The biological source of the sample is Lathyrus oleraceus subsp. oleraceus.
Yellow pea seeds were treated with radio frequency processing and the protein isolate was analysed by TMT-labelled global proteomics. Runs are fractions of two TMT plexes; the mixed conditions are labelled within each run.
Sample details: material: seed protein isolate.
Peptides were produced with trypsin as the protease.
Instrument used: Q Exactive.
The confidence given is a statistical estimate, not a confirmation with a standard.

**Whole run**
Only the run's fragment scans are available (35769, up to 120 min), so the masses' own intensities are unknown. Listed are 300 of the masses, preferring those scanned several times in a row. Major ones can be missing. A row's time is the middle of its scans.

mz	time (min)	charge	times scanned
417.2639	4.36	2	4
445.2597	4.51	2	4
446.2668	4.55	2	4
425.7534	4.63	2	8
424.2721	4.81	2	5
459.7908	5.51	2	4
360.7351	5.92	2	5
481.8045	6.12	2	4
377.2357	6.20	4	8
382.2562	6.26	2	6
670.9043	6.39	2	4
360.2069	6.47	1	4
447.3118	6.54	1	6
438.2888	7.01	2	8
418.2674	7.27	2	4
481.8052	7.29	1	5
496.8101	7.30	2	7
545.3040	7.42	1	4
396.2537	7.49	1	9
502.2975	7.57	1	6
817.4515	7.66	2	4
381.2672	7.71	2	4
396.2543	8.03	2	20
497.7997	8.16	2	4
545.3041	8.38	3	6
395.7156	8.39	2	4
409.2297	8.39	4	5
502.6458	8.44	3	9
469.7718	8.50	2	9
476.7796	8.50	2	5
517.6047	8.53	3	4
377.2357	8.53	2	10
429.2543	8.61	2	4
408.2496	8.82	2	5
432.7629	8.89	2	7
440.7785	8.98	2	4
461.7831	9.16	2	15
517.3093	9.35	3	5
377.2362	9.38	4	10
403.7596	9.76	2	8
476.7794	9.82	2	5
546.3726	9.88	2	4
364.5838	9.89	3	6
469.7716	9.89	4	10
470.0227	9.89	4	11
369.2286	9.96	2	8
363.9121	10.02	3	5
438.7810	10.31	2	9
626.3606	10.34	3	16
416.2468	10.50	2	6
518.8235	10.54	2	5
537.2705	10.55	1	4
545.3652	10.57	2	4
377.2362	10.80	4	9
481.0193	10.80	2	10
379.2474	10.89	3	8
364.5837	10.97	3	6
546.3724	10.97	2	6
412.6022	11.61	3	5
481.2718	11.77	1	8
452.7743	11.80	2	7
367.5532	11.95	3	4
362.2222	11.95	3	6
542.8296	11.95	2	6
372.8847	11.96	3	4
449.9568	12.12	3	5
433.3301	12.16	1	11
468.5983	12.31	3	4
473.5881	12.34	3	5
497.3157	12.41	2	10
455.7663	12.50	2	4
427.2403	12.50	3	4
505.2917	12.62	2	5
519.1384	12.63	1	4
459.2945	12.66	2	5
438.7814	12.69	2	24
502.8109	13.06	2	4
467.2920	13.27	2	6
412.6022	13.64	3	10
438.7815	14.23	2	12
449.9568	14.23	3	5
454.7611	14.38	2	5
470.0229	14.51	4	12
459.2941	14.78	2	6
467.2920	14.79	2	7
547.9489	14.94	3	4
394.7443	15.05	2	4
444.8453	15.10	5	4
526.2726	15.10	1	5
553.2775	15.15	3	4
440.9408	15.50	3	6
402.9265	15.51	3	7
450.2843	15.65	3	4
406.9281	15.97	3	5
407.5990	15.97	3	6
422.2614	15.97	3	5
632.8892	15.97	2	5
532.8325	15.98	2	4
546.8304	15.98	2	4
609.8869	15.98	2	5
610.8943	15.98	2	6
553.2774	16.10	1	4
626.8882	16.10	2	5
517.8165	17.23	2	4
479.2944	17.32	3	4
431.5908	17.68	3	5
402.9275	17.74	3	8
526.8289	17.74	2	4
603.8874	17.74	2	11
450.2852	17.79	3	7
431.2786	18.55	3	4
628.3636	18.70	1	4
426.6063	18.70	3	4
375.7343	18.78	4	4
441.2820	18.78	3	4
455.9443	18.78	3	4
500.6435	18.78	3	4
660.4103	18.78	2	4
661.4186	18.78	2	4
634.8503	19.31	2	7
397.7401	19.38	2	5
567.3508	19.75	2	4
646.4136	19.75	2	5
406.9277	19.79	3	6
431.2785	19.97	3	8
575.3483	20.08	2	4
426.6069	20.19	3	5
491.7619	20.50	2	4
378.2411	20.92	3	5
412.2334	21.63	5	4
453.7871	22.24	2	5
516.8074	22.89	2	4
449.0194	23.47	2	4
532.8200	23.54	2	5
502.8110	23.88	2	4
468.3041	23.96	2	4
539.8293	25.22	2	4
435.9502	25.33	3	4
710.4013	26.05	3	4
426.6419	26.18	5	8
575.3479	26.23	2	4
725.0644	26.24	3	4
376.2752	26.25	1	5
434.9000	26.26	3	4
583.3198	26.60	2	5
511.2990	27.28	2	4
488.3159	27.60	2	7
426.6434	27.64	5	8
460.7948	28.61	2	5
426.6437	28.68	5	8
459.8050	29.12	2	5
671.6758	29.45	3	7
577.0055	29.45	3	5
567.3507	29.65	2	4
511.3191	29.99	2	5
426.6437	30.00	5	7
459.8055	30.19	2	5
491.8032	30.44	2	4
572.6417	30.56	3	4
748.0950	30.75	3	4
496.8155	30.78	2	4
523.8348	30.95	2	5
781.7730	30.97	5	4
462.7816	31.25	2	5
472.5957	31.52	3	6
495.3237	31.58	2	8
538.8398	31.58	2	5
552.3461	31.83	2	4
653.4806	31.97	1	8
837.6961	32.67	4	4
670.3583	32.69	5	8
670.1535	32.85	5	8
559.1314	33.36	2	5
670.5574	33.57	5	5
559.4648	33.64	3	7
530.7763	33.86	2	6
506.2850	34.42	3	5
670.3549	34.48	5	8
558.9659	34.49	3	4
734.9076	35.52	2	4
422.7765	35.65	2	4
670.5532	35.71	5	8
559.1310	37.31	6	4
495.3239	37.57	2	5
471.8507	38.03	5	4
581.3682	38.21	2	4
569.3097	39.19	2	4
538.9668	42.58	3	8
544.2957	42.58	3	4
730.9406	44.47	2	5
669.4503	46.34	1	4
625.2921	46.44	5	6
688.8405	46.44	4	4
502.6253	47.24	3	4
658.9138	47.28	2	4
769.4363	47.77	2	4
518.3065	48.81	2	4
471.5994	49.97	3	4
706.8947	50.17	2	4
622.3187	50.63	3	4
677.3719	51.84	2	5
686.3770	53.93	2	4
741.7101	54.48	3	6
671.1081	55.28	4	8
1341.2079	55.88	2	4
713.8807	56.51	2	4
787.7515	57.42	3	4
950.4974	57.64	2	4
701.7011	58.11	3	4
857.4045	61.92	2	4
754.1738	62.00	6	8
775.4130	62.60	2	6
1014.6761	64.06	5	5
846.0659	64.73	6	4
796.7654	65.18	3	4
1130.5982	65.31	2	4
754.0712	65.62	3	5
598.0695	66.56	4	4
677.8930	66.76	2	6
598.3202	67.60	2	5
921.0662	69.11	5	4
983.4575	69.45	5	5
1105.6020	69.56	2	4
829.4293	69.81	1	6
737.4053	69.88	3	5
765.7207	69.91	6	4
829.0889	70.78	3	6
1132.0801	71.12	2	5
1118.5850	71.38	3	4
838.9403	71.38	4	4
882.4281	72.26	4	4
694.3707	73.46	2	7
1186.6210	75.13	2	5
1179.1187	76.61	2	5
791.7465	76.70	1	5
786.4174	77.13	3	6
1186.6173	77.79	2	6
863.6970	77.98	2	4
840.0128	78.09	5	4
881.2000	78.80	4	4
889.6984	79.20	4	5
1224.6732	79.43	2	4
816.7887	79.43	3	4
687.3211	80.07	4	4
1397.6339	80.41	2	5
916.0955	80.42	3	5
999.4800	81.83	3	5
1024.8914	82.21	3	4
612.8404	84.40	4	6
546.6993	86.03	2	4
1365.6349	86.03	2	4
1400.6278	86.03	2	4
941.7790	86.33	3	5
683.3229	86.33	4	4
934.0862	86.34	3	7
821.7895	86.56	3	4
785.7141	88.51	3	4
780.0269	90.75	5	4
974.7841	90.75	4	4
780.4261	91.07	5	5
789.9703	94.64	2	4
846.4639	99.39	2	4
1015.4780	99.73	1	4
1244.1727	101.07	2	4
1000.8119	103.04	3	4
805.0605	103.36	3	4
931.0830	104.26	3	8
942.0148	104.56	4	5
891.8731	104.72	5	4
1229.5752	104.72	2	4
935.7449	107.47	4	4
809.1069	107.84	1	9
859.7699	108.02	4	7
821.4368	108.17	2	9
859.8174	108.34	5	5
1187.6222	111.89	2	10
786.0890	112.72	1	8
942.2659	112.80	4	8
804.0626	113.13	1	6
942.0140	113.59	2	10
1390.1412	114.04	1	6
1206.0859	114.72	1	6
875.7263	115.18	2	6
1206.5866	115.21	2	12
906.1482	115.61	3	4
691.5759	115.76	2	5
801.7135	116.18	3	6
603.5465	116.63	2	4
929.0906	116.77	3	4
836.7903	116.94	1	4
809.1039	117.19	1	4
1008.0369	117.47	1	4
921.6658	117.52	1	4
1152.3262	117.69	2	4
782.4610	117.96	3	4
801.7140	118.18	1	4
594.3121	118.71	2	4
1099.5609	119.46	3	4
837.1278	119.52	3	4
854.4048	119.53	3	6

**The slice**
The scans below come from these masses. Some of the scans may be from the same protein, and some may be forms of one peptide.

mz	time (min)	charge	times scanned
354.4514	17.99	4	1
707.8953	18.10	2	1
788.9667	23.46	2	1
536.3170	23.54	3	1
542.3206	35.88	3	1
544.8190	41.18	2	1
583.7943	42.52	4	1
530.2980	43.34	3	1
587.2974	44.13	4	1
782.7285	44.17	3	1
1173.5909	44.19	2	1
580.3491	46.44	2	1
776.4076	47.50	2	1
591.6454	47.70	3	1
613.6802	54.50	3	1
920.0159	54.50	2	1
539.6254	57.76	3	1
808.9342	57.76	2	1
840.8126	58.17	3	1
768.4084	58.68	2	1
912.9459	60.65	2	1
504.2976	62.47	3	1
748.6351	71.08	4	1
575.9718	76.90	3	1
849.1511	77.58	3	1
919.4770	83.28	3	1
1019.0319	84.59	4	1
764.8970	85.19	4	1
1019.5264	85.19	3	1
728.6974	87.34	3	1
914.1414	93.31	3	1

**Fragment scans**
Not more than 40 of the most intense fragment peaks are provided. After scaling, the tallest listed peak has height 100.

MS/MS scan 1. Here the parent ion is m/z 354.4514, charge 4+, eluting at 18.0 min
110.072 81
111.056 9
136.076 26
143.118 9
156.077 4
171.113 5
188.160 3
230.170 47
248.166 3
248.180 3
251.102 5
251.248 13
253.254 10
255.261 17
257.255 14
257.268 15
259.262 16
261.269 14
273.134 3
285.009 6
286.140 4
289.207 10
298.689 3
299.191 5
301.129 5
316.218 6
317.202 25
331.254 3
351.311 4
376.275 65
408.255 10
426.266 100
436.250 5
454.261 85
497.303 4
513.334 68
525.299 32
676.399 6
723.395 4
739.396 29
Peptide call: (+229.16)-SHAVDYHK(+229.16), near certain, 99%
Source protein: Dirigent protein (KIW84_032295, A0A9D4XSX2)
Explained peaks: Imm-H = 110.07, Imm-Y = 136.08, int(AV-28) = 143.12, int(AV) = 171.11, intact tag = 230.17, int(YH-28) = 273.13, int(AVD) = 286.14, a1 = 289.21, int(YH) = 301.13, b1 = 317.20, y1 = 376.28, a2 = 426.27, b2-18 = 436.25, b2 = 454.26, a3 = 497.30, y2 = 513.33, b3 = 525.30, y3 = 676.40, b5 = 739.40

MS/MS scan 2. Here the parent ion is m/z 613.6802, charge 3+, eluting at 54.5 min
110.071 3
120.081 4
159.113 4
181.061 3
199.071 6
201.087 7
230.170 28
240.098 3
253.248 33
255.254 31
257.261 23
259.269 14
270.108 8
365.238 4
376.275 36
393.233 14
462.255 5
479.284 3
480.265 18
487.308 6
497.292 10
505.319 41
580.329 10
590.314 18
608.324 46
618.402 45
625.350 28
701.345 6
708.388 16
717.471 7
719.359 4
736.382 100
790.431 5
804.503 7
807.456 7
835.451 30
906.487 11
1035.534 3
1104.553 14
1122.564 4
Peptide call: (+229.16)-YSQQVAESVLEK(+229.16), near certain, 99%
Source protein: UspA domain-containing protein (KIW84_064127, A0A9D4WD51)
Explained peaks: int(AE) = 201.09, intact tag = 230.17, a1 = 365.24, y1 = 376.28, b1 = 393.23, b2-18 = 462.26, b2 = 480.27, y2-18 = 487.31, y2 = 505.32, a3 = 580.33, b3-18 = 590.31, b3 = 608.32, y3 = 618.40, a4 = 708.39, y4 = 717.47, b4-17 = 719.36, b4 = 736.38, y5 = 804.50, a5 = 807.46, b5 = 835.45, b6 = 906.49, b7 = 1035.53, b8-18 = 1104.55, b8 = 1122.56

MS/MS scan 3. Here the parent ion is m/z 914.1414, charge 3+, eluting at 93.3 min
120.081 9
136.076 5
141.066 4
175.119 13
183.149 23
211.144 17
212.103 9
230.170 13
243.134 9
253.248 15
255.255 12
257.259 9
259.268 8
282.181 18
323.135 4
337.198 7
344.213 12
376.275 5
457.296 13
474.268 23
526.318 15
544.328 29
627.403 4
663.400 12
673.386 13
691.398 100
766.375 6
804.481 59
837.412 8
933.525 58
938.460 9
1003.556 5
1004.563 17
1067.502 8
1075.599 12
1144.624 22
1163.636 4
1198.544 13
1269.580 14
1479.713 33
Peptide call: (+229.16)-NLSFIEAASVPLAMETAYEGLER, near certain, 99%
Source protein: Enoyl reductase (ER) domain-containing protein (KIW84_012628, A0A9D5BI80)
Explained peaks: Imm-F = 120.08, Imm-Y = 136.08, y1 = 175.12, int(PL-28) = 183.15, int(PL) = 211.14, intact tag = 230.17, int(IE) = 243.13, int(PLA) = 282.18, b1 = 344.21, b2 = 457.30, y4 = 474.27, b3-18 = 526.32, b3 = 544.33, a4 = 663.40, b4-18 = 673.39, b4 = 691.40, y6 = 766.38, b5 = 804.48, y7 = 837.41, b6 = 933.53, y8 = 938.46, b7 = 1004.56, y9 = 1067.50, b8 = 1075.60, b9-18 = 1144.62, y10 = 1198.54, y11 = 1269.58, y13 = 1479.71

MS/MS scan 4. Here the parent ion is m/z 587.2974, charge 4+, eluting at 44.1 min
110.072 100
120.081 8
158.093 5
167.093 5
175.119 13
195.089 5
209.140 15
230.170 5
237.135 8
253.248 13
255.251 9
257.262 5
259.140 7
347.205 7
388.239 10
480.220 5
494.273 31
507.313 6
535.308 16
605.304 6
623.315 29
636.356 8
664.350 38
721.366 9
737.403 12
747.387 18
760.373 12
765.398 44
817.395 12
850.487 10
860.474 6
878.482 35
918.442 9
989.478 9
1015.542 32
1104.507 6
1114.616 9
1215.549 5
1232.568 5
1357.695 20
Peptide call: (+229.16)-GTFETIHVQDATGHEFATR, near certain, 99%
Source protein: a variant or close relative of 40S ribosomal protein S4 (KIW84_076768, A0A9D4VXD6)
Explained peaks: Imm-H = 110.07, Imm-F = 120.08, y1-17 = 158.09, int(GH-28) = 167.09, y1 = 175.12, int(GH) = 195.09, int(HV-28) = 209.14, intact tag = 230.17, int(HV) = 237.14, y2-17 = 259.14, y3 = 347.21, b2 = 388.24, int(HVQD) = 480.22, y4 = 494.27, a3 = 507.31, b3 = 535.31, y5-18 = 605.30, y5 = 623.32, a4 = 636.36, b4 = 664.35, a5 = 737.40, b5-18 = 747.39, y6 = 760.37, b5 = 765.40, y7 = 817.40, a6 = 850.49, b6-18 = 860.47, b6 = 878.48, y8 = 918.44, y9 = 989.48, b7 = 1015.54, y10 = 1104.51, b8 = 1114.62, y11-17 = 1215.55, y11 = 1232.57, b10 = 1357.70

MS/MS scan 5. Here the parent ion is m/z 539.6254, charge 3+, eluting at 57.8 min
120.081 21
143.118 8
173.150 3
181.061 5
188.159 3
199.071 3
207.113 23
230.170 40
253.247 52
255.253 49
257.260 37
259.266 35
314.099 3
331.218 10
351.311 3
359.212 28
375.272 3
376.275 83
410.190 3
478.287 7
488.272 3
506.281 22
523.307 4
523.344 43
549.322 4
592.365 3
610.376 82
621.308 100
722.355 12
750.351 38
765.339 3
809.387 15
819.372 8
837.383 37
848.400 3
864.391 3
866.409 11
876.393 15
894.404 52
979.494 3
Peptide call: (+229.16)-EFDESGISFK(+229.16), near certain, 99%
Source protein: Vacuolar-sorting receptor 1 (KIW84_065788, A0A9D4WDZ6)
Explained peaks: Imm-F = 120.08, intact tag = 230.17, a1 = 331.22, b1 = 359.21, y1 = 376.28, a2 = 478.29, b2-18 = 488.27, b2 = 506.28, y2 = 523.34, y3-18 = 592.37, y3 = 610.38, b3 = 621.31, a4 = 722.36, b4 = 750.35, a5 = 809.39, b5-18 = 819.37, b5 = 837.38, a6 = 866.41, b6-18 = 876.39, b6 = 894.40

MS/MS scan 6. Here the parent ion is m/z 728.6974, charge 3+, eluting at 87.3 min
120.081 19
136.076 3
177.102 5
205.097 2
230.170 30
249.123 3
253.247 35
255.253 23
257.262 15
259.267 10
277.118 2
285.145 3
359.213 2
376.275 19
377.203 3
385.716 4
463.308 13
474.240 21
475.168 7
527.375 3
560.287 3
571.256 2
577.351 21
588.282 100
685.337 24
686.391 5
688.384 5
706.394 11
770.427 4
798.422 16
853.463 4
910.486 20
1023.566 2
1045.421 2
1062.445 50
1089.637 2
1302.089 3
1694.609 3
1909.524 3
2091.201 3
Peptide call: [+229.1629]-EDNPLC[+45.9877]DVLGFENSK[+229.1629], very likely, 90%
Source protein: protein-synthesizing GTPase (KIW84_010180, A0A9D4YLI5)
Explained peaks: Imm-F = 120.08, int(GF-28) = 177.10, int(GF) = 205.10, intact tag = 230.17, int(FE-28) = 249.12, int(FE) = 277.12, b1 = 359.21, y1 = 376.28, y2 = 463.31, b2 = 474.24, int(PLC[+45.9877]D) = 475.17, a3 = 560.29, b3-17 = 571.26, y3 = 577.35, b3 = 588.28, b4 = 685.34, y4-18 = 688.38, y4 = 706.39, a5 = 770.43, b5 = 798.42, y5 = 853.46, y6 = 910.49, y7 = 1023.57, b7-17 = 1045.42, b7 = 1062.45

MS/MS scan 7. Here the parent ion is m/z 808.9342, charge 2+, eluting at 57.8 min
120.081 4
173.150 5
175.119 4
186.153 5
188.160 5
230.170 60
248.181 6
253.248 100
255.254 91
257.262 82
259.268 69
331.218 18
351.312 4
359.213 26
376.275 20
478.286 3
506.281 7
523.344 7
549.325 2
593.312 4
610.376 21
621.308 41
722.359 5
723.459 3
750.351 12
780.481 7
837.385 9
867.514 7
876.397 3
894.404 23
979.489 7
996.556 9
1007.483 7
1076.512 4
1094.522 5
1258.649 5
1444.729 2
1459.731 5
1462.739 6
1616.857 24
The same neutral mass as scan 5, at another charge and at about the same time. Recurring here: scan 5's b2, b3, b4, b5, b6, y1, y2 and y3.
Peptide call: (+229.16)-EFDESGISFK(+229.16), near certain, 99%
Source protein: Vacuolar-sorting receptor 1 (KIW84_065788, A0A9D4WDZ6)
Explained peaks: Imm-F = 120.08, intact tag = 230.17, a1 = 331.22, b1 = 359.21, y1 = 376.28, a2 = 478.29, b2 = 506.28, y2 = 523.34, a3 = 593.31, y3 = 610.38, b3 = 621.31, a4 = 722.36, y4 = 723.46, b4 = 750.35, y5 = 780.48, b5 = 837.39, y6 = 867.51, b6-18 = 876.40, b6 = 894.40, a7 = 979.49, y7 = 996.56, b7 = 1007.48, b8-18 = 1076.51, b8 = 1094.52, y9 = 1258.65, precursor = 1616.86

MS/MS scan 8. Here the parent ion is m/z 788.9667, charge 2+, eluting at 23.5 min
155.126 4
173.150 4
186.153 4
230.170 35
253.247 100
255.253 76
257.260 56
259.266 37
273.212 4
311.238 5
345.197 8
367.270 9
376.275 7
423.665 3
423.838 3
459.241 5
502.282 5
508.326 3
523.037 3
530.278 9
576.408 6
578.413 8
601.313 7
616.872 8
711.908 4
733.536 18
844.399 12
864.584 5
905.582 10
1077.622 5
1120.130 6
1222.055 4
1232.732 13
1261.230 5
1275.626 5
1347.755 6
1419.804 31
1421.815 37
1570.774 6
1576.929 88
Peptide call: (+229.16)-DGGAAAGDK(+229.16)K(+229.16), very likely, 90%
Source protein: a variant or close relative of Histone H2B (KIW84_076102, A0A9D4VVF3)
Explained peaks: intact tag = 230.17, b1 = 345.20, y1 = 376.28, b3 = 459.24, a4 = 502.28, b4 = 530.28, b5 = 601.31, y9(2+) = 616.87, y2 = 733.54, b8 = 844.40, y4 = 905.58, y9 = 1232.73, precursor = 1576.93

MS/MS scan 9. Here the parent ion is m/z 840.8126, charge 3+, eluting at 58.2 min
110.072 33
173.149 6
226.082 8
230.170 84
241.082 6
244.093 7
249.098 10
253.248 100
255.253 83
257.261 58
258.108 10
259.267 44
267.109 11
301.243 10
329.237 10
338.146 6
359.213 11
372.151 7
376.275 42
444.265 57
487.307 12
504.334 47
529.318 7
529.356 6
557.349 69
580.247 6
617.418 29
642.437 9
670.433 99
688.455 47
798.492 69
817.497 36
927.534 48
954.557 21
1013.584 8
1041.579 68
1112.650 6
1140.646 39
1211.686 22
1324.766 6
Peptide call: (+229.16)-VDLIQENVAINQHEAIQK(+229.16), near certain, 99%
Source protein: protein-synthesizing GTPase (KIW84_010180, A0A9D4YLI5)
Explained peaks: Imm-H = 110.07, int(EN-18) = 226.08, intact tag = 230.17, int(EN) = 244.09, int(HE-18) = 249.10, int(QE) = 258.11, int(HE) = 267.11, a1 = 301.24, b1 = 329.24, int(HEA) = 338.15, int(QEN) = 372.15, y1 = 376.28, b2 = 444.27, y2-17 = 487.31, y2 = 504.33, a3 = 529.36, b3 = 557.35, y3 = 617.42, a4 = 642.44, b4 = 670.43, y4 = 688.46, b5 = 798.49, y5 = 817.50, b6 = 927.53, y6 = 954.56, a7 = 1013.58, b7 = 1041.58, a8 = 1112.65, b8 = 1140.65, b9 = 1211.69, b10 = 1324.77

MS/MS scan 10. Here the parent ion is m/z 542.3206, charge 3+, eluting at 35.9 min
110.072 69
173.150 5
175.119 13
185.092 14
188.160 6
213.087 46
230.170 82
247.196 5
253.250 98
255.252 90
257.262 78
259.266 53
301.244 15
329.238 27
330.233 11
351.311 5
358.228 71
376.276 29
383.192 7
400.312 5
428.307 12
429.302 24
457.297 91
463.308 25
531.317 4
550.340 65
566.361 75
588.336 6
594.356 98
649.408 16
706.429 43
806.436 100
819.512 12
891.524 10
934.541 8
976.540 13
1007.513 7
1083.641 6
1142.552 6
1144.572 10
Peptide call: (+229.16)-QVHPDIGVSSK(+229.16), near certain, 99%
Source protein: a variant or close relative of Histone H2B (KIW84_076102, A0A9D4VVF3)
Explained peaks: Imm-H = 110.07, int(PD-28) = 185.09, int(PD) = 213.09, intact tag = 230.17, a1 = 330.23, b1 = 358.23, y1 = 376.28, int(PDIG) = 383.19, a2 = 429.30, b2 = 457.30, y2 = 463.31, y3 = 550.34, a3 = 566.36, b3 = 594.36, y4 = 649.41, y5 = 706.43, b5 = 806.44, y6 = 819.51, y7 = 934.54, b7 = 976.54

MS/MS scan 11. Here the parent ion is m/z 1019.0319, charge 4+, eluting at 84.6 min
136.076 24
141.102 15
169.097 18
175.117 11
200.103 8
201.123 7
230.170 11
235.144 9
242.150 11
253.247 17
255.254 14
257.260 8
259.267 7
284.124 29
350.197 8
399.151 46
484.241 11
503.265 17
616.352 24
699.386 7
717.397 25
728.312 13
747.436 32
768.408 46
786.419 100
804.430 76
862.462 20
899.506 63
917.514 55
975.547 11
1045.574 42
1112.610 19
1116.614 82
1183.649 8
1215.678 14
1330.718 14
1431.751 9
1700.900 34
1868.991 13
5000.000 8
Peptide call: (+229.16)-EGSITSIQAVYVPADDLTDPAPATTFAHLDATTVLSR, near certain, 99%
Source protein: ATP synthase subunit beta, chloroplastic (atpB, P05037)
Explained peaks: Imm-Y = 136.08, int(PA-28) = 141.10, int(PA) = 169.10, y1 = 175.12, int(QA) = 200.10, int(SI) = 201.12, intact tag = 230.17, int(IQ) = 242.15, int(PAD) = 284.12, int(PADD) = 399.15, b3 = 503.27, b4 = 616.35, b5-18 = 699.39, b5 = 717.40, y7 = 747.44, b6-18 = 786.42, b6 = 804.43, y8 = 862.46, b7-18 = 899.51, b7 = 917.51, y9 = 975.55, b8 = 1045.57, y10 = 1112.61, b9 = 1116.61, y11 = 1183.65, b10 = 1215.68, y12 = 1330.72, y13 = 1431.75, y16 = 1700.90, y18 = 1868.99

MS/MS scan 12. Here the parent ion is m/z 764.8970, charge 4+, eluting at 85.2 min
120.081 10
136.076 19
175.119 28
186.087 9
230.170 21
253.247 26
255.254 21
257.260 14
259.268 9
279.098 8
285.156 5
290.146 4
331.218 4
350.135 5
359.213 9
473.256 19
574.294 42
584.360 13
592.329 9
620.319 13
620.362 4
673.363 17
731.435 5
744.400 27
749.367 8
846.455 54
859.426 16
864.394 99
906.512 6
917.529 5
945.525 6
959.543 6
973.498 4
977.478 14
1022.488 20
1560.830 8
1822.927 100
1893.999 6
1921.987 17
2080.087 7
Peptide call: (+229.16)-ENFEDLPEK(+229.16)FDVIYDAVGQVDR, near certain, 99%
Source protein: Enoyl reductase (ER) domain-containing protein (KIW84_012628, A0A9D5BI80)
Explained peaks: Imm-F = 120.08, Imm-Y = 136.08, y1 = 175.12, int(GQ) = 186.09, intact tag = 230.17, int(YD) = 279.10, int(VGQ) = 285.16, y2 = 290.15, a1 = 331.22, int(YDA) = 350.14, b1 = 359.21, b2 = 473.26, y5 = 574.29, int(PEK(+229.16)) = 584.36, a3 = 592.33, b3 = 620.32, int(K(+229.16)FD) = 620.36, y6 = 673.36, y7 = 744.40, b4 = 749.37, int(PEK(+229.16)FD) = 846.46, y8 = 859.43, b5 = 864.39, int(PEK(+229.16)FDV) = 945.53, b6 = 977.48, y9 = 1022.49, b9 = 1560.83, b11 = 1822.93, a12 = 1894.00, b12 = 1921.99, y16 = 2080.09

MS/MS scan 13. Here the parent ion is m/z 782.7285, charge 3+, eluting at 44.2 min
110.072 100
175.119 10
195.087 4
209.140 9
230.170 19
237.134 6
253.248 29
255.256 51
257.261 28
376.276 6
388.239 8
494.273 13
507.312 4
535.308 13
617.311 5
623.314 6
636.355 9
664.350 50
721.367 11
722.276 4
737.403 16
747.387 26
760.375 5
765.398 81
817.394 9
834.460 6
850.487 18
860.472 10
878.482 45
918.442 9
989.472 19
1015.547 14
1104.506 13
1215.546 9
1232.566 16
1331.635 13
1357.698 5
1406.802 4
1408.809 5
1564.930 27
The same neutral mass as scan 4, in a different charge state and at about the same time. Recurring here: scan 4's y4, y5, y6, y7, y8, y9, y10 and y11.
Peptide call: (+229.16)-GTFETIHVQDATGHEFATR, near certain, 99%
Source protein: a variant or close relative of 40S ribosomal protein S4 (KIW84_076768, A0A9D4VXD6)
Explained peaks: Imm-H = 110.07, y1 = 175.12, int(GH) = 195.09, int(HV-28) = 209.14, intact tag = 230.17, int(HV) = 237.13, b2 = 388.24, y4 = 494.27, a3 = 507.31, b3 = 535.31, y5 = 623.31, a4 = 636.36, b4 = 664.35, a5 = 737.40, b5-18 = 747.39, y6 = 760.38, b5 = 765.40, y7 = 817.39, a6 = 850.49, b6-18 = 860.47, b6 = 878.48, y8 = 918.44, y9 = 989.47, b7 = 1015.55, y10 = 1104.51, y11-17 = 1215.55, y11 = 1232.57, y12 = 1331.64, b10 = 1357.70

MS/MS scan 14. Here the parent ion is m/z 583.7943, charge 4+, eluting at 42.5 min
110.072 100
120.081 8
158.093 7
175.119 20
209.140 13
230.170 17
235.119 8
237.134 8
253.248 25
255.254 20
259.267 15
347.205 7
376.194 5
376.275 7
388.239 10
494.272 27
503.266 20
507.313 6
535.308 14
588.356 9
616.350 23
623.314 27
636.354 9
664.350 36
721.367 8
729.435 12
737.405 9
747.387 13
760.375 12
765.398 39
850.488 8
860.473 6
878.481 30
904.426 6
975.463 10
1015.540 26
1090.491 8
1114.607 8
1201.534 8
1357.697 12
Peptide call: (+229.16)-GTFETIHVQDASGHEFATR, near certain, 99%
Source protein: 40S ribosomal protein S4 (KIW84_076768, A0A9D4VXD6)
Explained peaks: Imm-H = 110.07, Imm-F = 120.08, y1-17 = 158.09, y1 = 175.12, int(HV-28) = 209.14, intact tag = 230.17, int(HV) = 237.13, y3 = 347.21, b2 = 388.24, y4 = 494.27, a3 = 507.31, b3 = 535.31, y5 = 623.31, a4 = 636.35, b4 = 664.35, a5 = 737.41, b5-18 = 747.39, y6 = 760.38, b5 = 765.40, a6 = 850.49, b6-18 = 860.47, b6 = 878.48, y8 = 904.43, y9 = 975.46, b7 = 1015.54, y10 = 1090.49, b8 = 1114.61, y11-17 = 1201.53, b10 = 1357.70

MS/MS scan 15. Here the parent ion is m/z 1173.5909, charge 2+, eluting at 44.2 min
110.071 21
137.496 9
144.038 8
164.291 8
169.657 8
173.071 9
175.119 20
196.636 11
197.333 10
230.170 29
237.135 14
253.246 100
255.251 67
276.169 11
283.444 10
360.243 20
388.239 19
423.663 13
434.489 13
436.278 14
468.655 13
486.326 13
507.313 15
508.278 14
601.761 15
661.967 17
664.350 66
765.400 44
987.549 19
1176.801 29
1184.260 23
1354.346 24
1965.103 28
The same neutral mass as scan 13, in a different charge state and at about the same time. The peaks in common include scan 13's b2, b4, b5 and y1.
Peptide call: (+229.16)-GTFETIHVQDATGHEFATR, very likely, 90%
Source protein: a variant or close relative of 40S ribosomal protein S4 (KIW84_076768, A0A9D4VXD6)
Explained peaks: Imm-H = 110.07, y1 = 175.12, intact tag = 230.17, y2 = 276.17, a2 = 360.24, b2 = 388.24, a3 = 507.31, b4 = 664.35, b5 = 765.40

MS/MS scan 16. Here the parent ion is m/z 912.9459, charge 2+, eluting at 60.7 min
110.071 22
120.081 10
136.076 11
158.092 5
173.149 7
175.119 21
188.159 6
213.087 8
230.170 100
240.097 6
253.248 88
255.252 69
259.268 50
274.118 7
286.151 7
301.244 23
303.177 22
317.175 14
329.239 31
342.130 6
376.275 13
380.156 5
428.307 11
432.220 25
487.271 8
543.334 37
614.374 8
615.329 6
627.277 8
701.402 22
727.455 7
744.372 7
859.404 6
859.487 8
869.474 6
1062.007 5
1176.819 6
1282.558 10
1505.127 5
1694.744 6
Peptide call: (+229.16)-VVDASWYMPDEQR, near certain, 99%
Source protein: Sulfurtransferase (KIW84_010268, A0A9D4YKE6)
Explained peaks: Imm-Y = 136.08, y1-17 = 158.09, y1 = 175.12, intact tag = 230.17, y2-17 = 286.15, a1 = 301.24, y2 = 303.18, b1 = 329.24, int(PDE) = 342.13, b2 = 428.31, y3 = 432.22, b3 = 543.33, b4 = 614.37, y5-17 = 627.28, b5 = 701.40, b6-18 = 869.47, y10 = 1282.56

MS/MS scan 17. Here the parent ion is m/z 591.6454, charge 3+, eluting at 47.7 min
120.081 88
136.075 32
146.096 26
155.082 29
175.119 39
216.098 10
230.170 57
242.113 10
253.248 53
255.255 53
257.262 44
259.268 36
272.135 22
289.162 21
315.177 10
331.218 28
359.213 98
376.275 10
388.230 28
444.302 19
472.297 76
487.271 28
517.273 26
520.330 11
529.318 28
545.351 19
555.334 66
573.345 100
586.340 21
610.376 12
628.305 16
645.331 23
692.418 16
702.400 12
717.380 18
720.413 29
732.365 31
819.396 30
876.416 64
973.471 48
Peptide call: (+229.16)-QEVMIGYSDSGK(+229.16) as its M+1 isotope, long shot, 30%
Source protein: Phosphoenolpyruvate carboxylase (P51062), if the peptide is right
Explained peaks: Imm-Y = 136.08, intact tag = 230.17, y1 = 376.28, b2 = 487.27, y3 = 520.33, b3 = 586.34, b4 = 717.38

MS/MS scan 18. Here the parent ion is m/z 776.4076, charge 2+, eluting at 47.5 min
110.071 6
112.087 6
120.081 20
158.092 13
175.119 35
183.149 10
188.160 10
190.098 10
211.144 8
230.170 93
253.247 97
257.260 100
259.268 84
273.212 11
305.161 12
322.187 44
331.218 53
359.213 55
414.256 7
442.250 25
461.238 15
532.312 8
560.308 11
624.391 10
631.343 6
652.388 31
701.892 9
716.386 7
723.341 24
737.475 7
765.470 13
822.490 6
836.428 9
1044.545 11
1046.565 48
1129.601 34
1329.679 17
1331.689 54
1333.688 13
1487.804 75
Peptide call: (+229.16)-EM(+15.99)PIIGGTGEFR, near certain, 99%
Source protein: Dirigent protein (KIW84_032295, A0A9D4XSX2)
Explained peaks: Imm-R-17 = 112.09, Imm-F = 120.08, y1-17 = 158.09, y1 = 175.12, intact tag = 230.17, y2-17 = 305.16, y2 = 322.19, a1 = 331.22, b1 = 359.21, b2-64 = 442.25, b4-64 = 652.39, b4 = 716.39, y7 = 723.34, b5-64 = 765.47, b6-64 = 822.49, y8 = 836.43, y10 = 1046.57, y11-64 = 1129.60

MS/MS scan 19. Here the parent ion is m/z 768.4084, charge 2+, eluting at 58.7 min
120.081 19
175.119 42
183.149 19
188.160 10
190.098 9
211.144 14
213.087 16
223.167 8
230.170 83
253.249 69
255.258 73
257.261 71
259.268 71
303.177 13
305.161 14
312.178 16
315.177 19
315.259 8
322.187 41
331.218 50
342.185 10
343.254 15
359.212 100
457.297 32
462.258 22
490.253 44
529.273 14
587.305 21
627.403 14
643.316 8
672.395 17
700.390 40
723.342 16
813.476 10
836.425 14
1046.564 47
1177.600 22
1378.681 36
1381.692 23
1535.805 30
Relative to scan 18, this peptide measures about 16.00 Da lighter. The peaks in common include scan 18's b1, y1, y2, y7, y8 and y10. Shifted by that mass: that scan's b4 to 700.39.
Peptide call: (+229.16)-EMPIIGGTGEFR, near certain, 99%
Source protein: Dirigent protein (KIW84_032295, A0A9D4XSX2)
Explained peaks: Imm-F = 120.08, y1 = 175.12, int(PI-28) = 183.15, int(PI) = 211.14, intact tag = 230.17, y2-17 = 305.16, y2 = 322.19, a1 = 331.22, int(MPI) = 342.19, b1 = 359.21, a2 = 462.26, b2 = 490.25, b3 = 587.31, a4 = 672.40, b4 = 700.39, y7 = 723.34, b5 = 813.48, y8 = 836.43, y10 = 1046.56, y11 = 1177.60, precursor = 1535.81

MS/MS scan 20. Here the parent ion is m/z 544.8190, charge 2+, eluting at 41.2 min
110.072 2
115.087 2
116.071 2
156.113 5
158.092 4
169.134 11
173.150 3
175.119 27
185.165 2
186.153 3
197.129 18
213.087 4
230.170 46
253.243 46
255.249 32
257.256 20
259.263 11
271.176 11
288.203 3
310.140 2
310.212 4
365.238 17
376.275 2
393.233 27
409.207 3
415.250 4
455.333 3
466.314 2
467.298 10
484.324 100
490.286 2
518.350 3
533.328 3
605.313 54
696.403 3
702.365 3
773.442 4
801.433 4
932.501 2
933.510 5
Peptide call: (+229.16)-YPDPVIR, near certain, 99%
Source protein: a variant or close relative of 40S ribosomal protein S4 (KIW84_076768, A0A9D4VXD6)
Explained peaks: y1-17 = 158.09, int(PV-28) = 169.13, y1 = 175.12, int(PV) = 197.13, int(PD) = 213.09, intact tag = 230.17, y2-17 = 271.18, y2 = 288.20, int(PDP) = 310.14, int(PVI) = 310.21, a1 = 365.24, b1 = 393.23, int(PDPV) = 409.21, y4-18 = 466.31, y4-17 = 467.30, y4 = 484.32, b2 = 490.29, b3 = 605.31, y6 = 696.40, b4 = 702.37, a5 = 773.44, b5 = 801.43

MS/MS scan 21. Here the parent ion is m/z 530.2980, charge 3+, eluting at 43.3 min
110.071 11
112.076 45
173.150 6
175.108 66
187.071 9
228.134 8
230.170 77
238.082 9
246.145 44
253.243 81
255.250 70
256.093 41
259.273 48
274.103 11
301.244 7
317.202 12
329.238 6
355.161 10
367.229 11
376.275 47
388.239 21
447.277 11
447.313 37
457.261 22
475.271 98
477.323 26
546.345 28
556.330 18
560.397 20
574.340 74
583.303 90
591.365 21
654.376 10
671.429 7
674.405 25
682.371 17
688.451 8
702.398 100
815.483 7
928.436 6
Peptide call: (+229.16)-HTDVMDAITK(+229.16), very likely, 85%
Source protein: Phosphoenolpyruvate carboxylase (P51062)
Explained peaks: Imm-H = 110.07, intact tag = 230.17, b1 = 367.23, y1 = 376.28, y2 = 477.32, b3 = 583.30, a4 = 654.38, b4 = 682.37, b6 = 928.44

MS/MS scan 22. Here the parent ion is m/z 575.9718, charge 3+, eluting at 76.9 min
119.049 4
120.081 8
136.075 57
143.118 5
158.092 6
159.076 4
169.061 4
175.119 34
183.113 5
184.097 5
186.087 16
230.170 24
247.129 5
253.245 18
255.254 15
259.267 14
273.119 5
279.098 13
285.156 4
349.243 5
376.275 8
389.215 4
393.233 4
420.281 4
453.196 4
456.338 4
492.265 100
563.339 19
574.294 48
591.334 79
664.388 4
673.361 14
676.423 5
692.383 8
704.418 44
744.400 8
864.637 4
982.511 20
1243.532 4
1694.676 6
Against scan 12, the neutral mass is about 1330.67 Da lighter. Shared peaks include scan 12's y1, y5, y6 and y7. Shifted by that mass: scan 12's b11 to 492.27 (b2 here), b12 to 591.33 (b3 here).
Peptide call: (+229.16)-FDVIYDAVGQVDR, near certain, 99%
Source protein: Enoyl reductase (ER) domain-containing protein (KIW84_012628, A0A9D5BI80)
Explained peaks: Imm-F = 120.08, Imm-Y = 136.08, y1-17 = 158.09, y1 = 175.12, int(GQ) = 186.09, intact tag = 230.17, y2-17 = 273.12, int(YD) = 279.10, int(VGQ) = 285.16, a1 = 349.24, y3 = 389.22, b2 = 492.27, a3 = 563.34, y5 = 574.29, b3 = 591.33, y6 = 673.36, a4 = 676.42, b4 = 704.42, y7 = 744.40, b6 = 982.51

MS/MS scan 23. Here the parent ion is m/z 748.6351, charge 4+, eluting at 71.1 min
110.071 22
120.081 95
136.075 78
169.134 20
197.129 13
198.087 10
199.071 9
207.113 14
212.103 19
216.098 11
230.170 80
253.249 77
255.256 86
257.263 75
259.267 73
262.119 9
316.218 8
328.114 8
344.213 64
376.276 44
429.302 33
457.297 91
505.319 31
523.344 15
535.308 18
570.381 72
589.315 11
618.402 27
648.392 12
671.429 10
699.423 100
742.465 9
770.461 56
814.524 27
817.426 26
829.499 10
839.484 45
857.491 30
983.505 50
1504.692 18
Peptide call: (+229.16)-FTGLYGDHPDDGYDPNALPVIEK(+229.16), very likely, 90%
Source protein: Polygalacturonase (KIW84_030806, A0A9D4XQP0)
Explained peaks: Imm-H = 110.07, Imm-F = 120.08, Imm-Y = 136.08, intact tag = 230.17, int(PDD) = 328.11, y1 = 376.28, y2 = 505.32, b3 = 535.31, y3 = 618.40, b4 = 648.39, y5 = 814.52, b7 = 983.51, b12 = 1504.69

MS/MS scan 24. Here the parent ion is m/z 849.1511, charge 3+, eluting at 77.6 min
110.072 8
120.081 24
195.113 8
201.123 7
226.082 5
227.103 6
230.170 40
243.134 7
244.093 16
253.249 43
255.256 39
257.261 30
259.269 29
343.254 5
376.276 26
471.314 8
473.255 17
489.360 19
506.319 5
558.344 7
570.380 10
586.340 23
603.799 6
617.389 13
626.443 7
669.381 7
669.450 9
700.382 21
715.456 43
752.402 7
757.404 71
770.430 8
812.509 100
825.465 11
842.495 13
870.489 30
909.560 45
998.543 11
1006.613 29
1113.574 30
Peptide call: (+229.16)-DAGINGIQDLEALPPPPEIK(+229.16), near certain, 99%
Source protein: Diphosphomevalonate decarboxylase (KIW84_066212, A0A9D5AAS8)
Explained peaks: int(PP) = 195.11, int(PE) = 227.10, intact tag = 230.17, int(LE) = 243.13, int(QD) = 244.09, y1 = 376.28, b3 = 473.26, y2 = 489.36, a4 = 558.34, b4 = 586.34, b5 = 700.38, y4 = 715.46, b6 = 757.40, y5 = 812.51, a7 = 842.50, b7 = 870.49, y6 = 909.56, b8 = 998.54, y7 = 1006.61, b9 = 1113.57

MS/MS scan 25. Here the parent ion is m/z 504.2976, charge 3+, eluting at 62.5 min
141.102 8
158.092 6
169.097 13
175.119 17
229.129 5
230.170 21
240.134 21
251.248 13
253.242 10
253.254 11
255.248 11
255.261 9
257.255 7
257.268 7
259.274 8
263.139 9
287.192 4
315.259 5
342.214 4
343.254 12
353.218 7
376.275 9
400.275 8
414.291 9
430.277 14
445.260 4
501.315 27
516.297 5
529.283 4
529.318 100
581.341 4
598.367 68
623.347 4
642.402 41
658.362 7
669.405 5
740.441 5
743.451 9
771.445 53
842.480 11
Peptide call: (+229.16)-LADLEAAPAALAR, near certain, 99%
Source protein: Phosphoenolpyruvate carboxylase (P51062)
Explained peaks: int(AP-28) = 141.10, y1-17 = 158.09, int(AP) = 169.10, y1 = 175.12, y2-17 = 229.13, intact tag = 230.17, int(AAP) = 240.13, a1 = 315.26, y3-17 = 342.21, b1 = 343.25, int(PAAL) = 353.22, b2 = 414.29, y4 = 430.28, y5 = 501.32, b3 = 529.32, y6-17 = 581.34, y6 = 598.37, b4 = 642.40, y7 = 669.41, y8 = 740.44, a5 = 743.45, b5 = 771.45, b6 = 842.48

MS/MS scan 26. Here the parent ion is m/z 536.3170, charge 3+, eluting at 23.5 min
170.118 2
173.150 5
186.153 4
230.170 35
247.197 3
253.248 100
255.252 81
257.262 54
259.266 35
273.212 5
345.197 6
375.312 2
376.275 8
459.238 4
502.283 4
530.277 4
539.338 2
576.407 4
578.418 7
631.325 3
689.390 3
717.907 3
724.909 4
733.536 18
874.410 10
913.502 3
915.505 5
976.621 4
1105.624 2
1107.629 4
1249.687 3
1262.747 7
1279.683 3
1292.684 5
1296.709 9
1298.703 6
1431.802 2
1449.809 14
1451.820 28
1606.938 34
Peptide call: (+229.16)-DGGATAGDK(+229.16)K(+229.16), very likely, 90%
Source protein: Histone H2B (KIW84_076102, A0A9D4VVF3)
Explained peaks: intact tag = 230.17, b1 = 345.20, y1 = 376.28, b3 = 459.24, a4 = 502.28, b4 = 530.28, y6(2+) = 539.34, b5 = 631.33, y2 = 733.54, b8 = 874.41, y5 = 976.62, y9 = 1262.75, precursor = 1606.94

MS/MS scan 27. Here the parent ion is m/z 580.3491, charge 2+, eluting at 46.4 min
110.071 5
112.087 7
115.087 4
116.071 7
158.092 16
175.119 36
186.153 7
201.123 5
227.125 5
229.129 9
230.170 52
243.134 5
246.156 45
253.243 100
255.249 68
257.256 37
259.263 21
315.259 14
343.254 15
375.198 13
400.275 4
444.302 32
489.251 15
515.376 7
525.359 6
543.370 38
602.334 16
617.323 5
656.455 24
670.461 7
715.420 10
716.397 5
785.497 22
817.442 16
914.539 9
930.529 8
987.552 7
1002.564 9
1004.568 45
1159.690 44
Peptide call: (+229.16)-LTVIEEAR, near certain, 99%
Source protein: 40S ribosomal protein S4 (KIW84_076768, A0A9D4VXD6)
Explained peaks: Imm-R-17 = 112.09, y1-17 = 158.09, y1 = 175.12, y2-17 = 229.13, intact tag = 230.17, y2 = 246.16, a1 = 315.26, b1 = 343.25, y3 = 375.20, b2 = 444.30, a3 = 515.38, b3-18 = 525.36, b3 = 543.37, y5 = 617.32, b4 = 656.46, y6 = 716.40, b5 = 785.50, y7 = 817.44, b6 = 914.54, precursor = 1159.69

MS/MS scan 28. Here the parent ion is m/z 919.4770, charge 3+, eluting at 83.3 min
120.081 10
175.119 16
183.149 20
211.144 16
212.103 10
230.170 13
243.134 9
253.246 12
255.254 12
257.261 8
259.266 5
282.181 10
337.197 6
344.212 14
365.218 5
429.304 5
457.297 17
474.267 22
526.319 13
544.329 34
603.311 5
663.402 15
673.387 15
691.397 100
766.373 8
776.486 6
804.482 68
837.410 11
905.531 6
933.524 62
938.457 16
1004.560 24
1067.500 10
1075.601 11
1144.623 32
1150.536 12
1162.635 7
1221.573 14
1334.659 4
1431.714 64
Against scan 3, the neutral mass is about 16.01 Da heavier. Recurring here: scan 3's b7, b8, y1, y4, y6, y7, y8 and y9.
Peptide call: (+229.16)-NLSFIEAASVPLAM(+15.99)ETAYEGLER, near certain, 99%
Source protein: Enoyl reductase (ER) domain-containing protein (KIW84_012628, A0A9D5BI80)
Explained peaks: Imm-F = 120.08, y1 = 175.12, int(PL-28) = 183.15, int(PL) = 211.14, intact tag = 230.17, int(IE) = 243.13, int(PLA) = 282.18, b1 = 344.21, a2 = 429.30, b2 = 457.30, y4 = 474.27, b3-18 = 526.32, b3 = 544.33, y5 = 603.31, a4 = 663.40, b4-18 = 673.39, b4 = 691.40, y6 = 766.37, a5 = 776.49, b5 = 804.48, y7 = 837.41, a6 = 905.53, b6 = 933.52, y8 = 938.46, b7 = 1004.56, y9 = 1067.50, b8 = 1075.60, b9-18 = 1144.62, y10-64 = 1150.54, b9 = 1162.64, y11-64 = 1221.57, y12-64 = 1334.66, y13-64 = 1431.71

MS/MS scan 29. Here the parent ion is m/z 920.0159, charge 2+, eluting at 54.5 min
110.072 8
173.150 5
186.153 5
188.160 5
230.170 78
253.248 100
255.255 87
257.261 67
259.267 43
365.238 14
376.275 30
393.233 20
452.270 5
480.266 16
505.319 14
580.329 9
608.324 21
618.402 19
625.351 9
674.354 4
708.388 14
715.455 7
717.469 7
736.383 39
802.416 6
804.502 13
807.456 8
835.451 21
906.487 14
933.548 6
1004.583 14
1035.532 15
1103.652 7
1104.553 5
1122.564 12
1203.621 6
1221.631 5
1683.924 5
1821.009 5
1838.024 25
The same neutral mass as scan 2, in a different charge state and at about the same time. Shared peaks include that scan's b6, b7, b8, y1, y2, y3, y4 and y5.
Peptide call: (+229.16)-YSQQVAESVLEK(+229.16), near certain, 99%
Source protein: UspA domain-containing protein (KIW84_064127, A0A9D4WD51)
Explained peaks: intact tag = 230.17, a1 = 365.24, y1 = 376.28, b1 = 393.23, a2 = 452.27, b2 = 480.27, y2 = 505.32, a3 = 580.33, b3 = 608.32, y3 = 618.40, a4 = 708.39, y4 = 717.47, b4 = 736.38, y5 = 804.50, a5 = 807.46, b5 = 835.45, b6 = 906.49, y6 = 933.55, y7 = 1004.58, b7 = 1035.53, y8 = 1103.65, b8-18 = 1104.55, b8 = 1122.56, b9-18 = 1203.62, b9 = 1221.63

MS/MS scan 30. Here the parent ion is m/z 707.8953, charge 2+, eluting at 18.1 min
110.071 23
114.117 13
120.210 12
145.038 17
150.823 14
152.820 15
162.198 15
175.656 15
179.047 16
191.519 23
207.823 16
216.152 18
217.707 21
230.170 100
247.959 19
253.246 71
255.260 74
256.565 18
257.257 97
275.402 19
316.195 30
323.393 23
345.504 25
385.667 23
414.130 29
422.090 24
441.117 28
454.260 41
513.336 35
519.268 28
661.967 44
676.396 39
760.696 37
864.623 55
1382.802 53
The same neutral mass as scan 1, in a different charge state and at about the same time. Shared peaks include scan 1's b2, y2 and y3.
Peptide call: (+229.16)-SHAVDYHK(+229.16), very likely, 90%
Source protein: Dirigent protein (KIW84_032295, A0A9D4XSX2)
Explained peaks: Imm-H = 110.07, intact tag = 230.17, b2 = 454.26, y2 = 513.34, y3 = 676.40

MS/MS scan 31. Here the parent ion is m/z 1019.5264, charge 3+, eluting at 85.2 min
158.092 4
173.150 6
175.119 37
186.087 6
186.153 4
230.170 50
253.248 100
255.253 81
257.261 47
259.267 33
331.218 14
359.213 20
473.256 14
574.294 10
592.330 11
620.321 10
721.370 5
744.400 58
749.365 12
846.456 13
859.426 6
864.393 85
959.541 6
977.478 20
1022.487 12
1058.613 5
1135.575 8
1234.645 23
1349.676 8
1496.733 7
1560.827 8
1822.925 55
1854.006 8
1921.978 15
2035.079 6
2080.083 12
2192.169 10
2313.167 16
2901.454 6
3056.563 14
Same neutral mass as scan 12, at another charge and at about the same time. Recurring here: that scan's b11, b12, y1, y5, y7, y8, y9 and y16.
Peptide call: (+229.16)-ENFEDLPEK(+229.16)FDVIYDAVGQVDR, near certain, 99%
Source protein: Enoyl reductase (ER) domain-containing protein (KIW84_012628, A0A9D5BI80)
Explained peaks: y1-17 = 158.09, y1 = 175.12, int(GQ) = 186.09, intact tag = 230.17, a1 = 331.22, b1 = 359.21, b2 = 473.26, y5 = 574.29, a3 = 592.33, b3 = 620.32, a4 = 721.37, y7 = 744.40, b4 = 749.37, int(PEK(+229.16)FD) = 846.46, y8 = 859.43, b5 = 864.39, b6 = 977.48, y9 = 1022.49, y10 = 1135.58, y11 = 1234.65, y12 = 1349.68, y13 = 1496.73, b9 = 1560.83, b11 = 1822.93, y14 = 1854.01, b12 = 1921.98, b13 = 2035.08, y16 = 2080.08, b15 = 2313.17, precursor = 3056.56

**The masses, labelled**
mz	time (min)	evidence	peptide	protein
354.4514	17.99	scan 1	(+229.16)-SHAVDYHK(+229.16)	Dirigent protein (A0A9D4XSX2)
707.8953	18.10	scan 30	(+229.16)-SHAVDYHK(+229.16)	Dirigent protein (A0A9D4XSX2)
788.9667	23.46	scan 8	(+229.16)-DGGAAAGDK(+229.16)K(+229.16)	a variant or close relative of Histone H2B (A0A9D4VVF3)
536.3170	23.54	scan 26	(+229.16)-DGGATAGDK(+229.16)K(+229.16)	Histone H2B (A0A9D4VVF3)
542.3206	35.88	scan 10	(+229.16)-QVHPDIGVSSK(+229.16)	a variant or close relative of Histone H2B (A0A9D4VVF3)
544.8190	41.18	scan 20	(+229.16)-YPDPVIR	a variant or close relative of 40S ribosomal protein S4 (A0A9D4VXD6)
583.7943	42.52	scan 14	(+229.16)-GTFETIHVQDASGHEFATR	40S ribosomal protein S4 (A0A9D4VXD6)
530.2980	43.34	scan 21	(+229.16)-HTDVMDAITK(+229.16)	Phosphoenolpyruvate carboxylase (P51062)
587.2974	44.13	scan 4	(+229.16)-GTFETIHVQDATGHEFATR	a variant or close relative of 40S ribosomal protein S4 (A0A9D4VXD6)
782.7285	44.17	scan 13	(+229.16)-GTFETIHVQDATGHEFATR	a variant or close relative of 40S ribosomal protein S4 (A0A9D4VXD6)
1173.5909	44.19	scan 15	(+229.16)-GTFETIHVQDATGHEFATR	a variant or close relative of 40S ribosomal protein S4 (A0A9D4VXD6)
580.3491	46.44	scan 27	(+229.16)-LTVIEEAR	40S ribosomal protein S4 (A0A9D4VXD6)
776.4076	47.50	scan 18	(+229.16)-EM(+15.99)PIIGGTGEFR	Dirigent protein (A0A9D4XSX2)
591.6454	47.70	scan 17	(+229.16)-QEVMIGYSDSGK(+229.16) as its M+1 isotope (only a guess)	Phosphoenolpyruvate carboxylase (P51062), if the peptide is right
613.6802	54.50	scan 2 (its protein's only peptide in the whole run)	(+229.16)-YSQQVAESVLEK(+229.16)	UspA domain-containing protein (A0A9D4WD51) (rests on one peptide)
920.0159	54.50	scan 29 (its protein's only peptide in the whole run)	(+229.16)-YSQQVAESVLEK(+229.16)	UspA domain-containing protein (A0A9D4WD51) (rests on one peptide)
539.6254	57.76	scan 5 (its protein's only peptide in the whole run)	(+229.16)-EFDESGISFK(+229.16)	Vacuolar-sorting receptor 1 (A0A9D4WDZ6) (rests on one peptide)
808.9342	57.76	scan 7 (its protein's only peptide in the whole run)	(+229.16)-EFDESGISFK(+229.16)	Vacuolar-sorting receptor 1 (A0A9D4WDZ6) (rests on one peptide)
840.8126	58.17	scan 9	(+229.16)-VDLIQENVAINQHEAIQK(+229.16)	protein-synthesizing GTPase (A0A9D4YLI5)
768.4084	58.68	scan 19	(+229.16)-EMPIIGGTGEFR	Dirigent protein (A0A9D4XSX2)
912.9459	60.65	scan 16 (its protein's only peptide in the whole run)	(+229.16)-VVDASWYMPDEQR	Sulfurtransferase (A0A9D4YKE6) (rests on one peptide)
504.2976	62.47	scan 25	(+229.16)-LADLEAAPAALAR	Phosphoenolpyruvate carboxylase (P51062)
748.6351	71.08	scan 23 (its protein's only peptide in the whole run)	(+229.16)-FTGLYGDHPDDGYDPNALPVIEK(+229.16)	Polygalacturonase (A0A9D4XQP0) (rests on one peptide)
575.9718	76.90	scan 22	(+229.16)-FDVIYDAVGQVDR	Enoyl reductase (ER) domain-containing protein (A0A9D5BI80)
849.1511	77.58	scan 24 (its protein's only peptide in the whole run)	(+229.16)-DAGINGIQDLEALPPPPEIK(+229.16)	Diphosphomevalonate decarboxylase (A0A9D5AAS8) (rests on one peptide)
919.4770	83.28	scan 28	(+229.16)-NLSFIEAASVPLAM(+15.99)ETAYEGLER	Enoyl reductase (ER) domain-containing protein (A0A9D5BI80)
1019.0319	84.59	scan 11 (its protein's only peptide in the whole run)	(+229.16)-EGSITSIQAVYVPADDLTDPAPATTFAHLDATTVLSR	atpB (rests on one peptide)
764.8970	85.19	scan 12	(+229.16)-ENFEDLPEK(+229.16)FDVIYDAVGQVDR	Enoyl reductase (ER) domain-containing protein (A0A9D5BI80)
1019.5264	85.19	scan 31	(+229.16)-ENFEDLPEK(+229.16)FDVIYDAVGQVDR	Enoyl reductase (ER) domain-containing protein (A0A9D5BI80)
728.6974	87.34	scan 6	[+229.1629]-EDNPLC[+45.9877]DVLGFENSK[+229.1629]	protein-synthesizing GTPase (A0A9D4YLI5)
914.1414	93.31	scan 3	(+229.16)-NLSFIEAASVPLAMETAYEGLER	Enoyl reductase (ER) domain-containing protein (A0A9D5BI80)

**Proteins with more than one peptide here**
- Scans 1, 18, 19 and 30: 2 peptides of Dirigent protein (KIW84_032295, A0A9D4XSX2). These scans cover residues 151-162 and 172-179 of its 218 residues.
- Scans 3, 12, 22, 28 and 31: 3 peptides of Enoyl reductase (ER) domain-containing protein (KIW84_012628, A0A9D5BI80). These scans cover residues 141-163 and 224-245 of its 328 residues.
- Scans 4, 13, 14, 15, 20 and 27: 4 peptides of 40S ribosomal protein S4 (KIW84_076768, A0A9D4VXD6) or of its close relatives.
- Scans 6 and 9: 2 peptides of protein-synthesizing GTPase (KIW84_010180, A0A9D4YLI5). These scans cover residues 205-219 and 288-305 of its 570 residues.
- Scans 8, 10 and 26: 3 peptides of Histone H2B (KIW84_076102, A0A9D4VVF3) or of its close relatives.
- Scans 21 and 25: 2 peptides of Phosphoenolpyruvate carboxylase (P51062). These scans cover residues 457-466 and 563-575 of its 967 residues. Scan 17 may belong here too.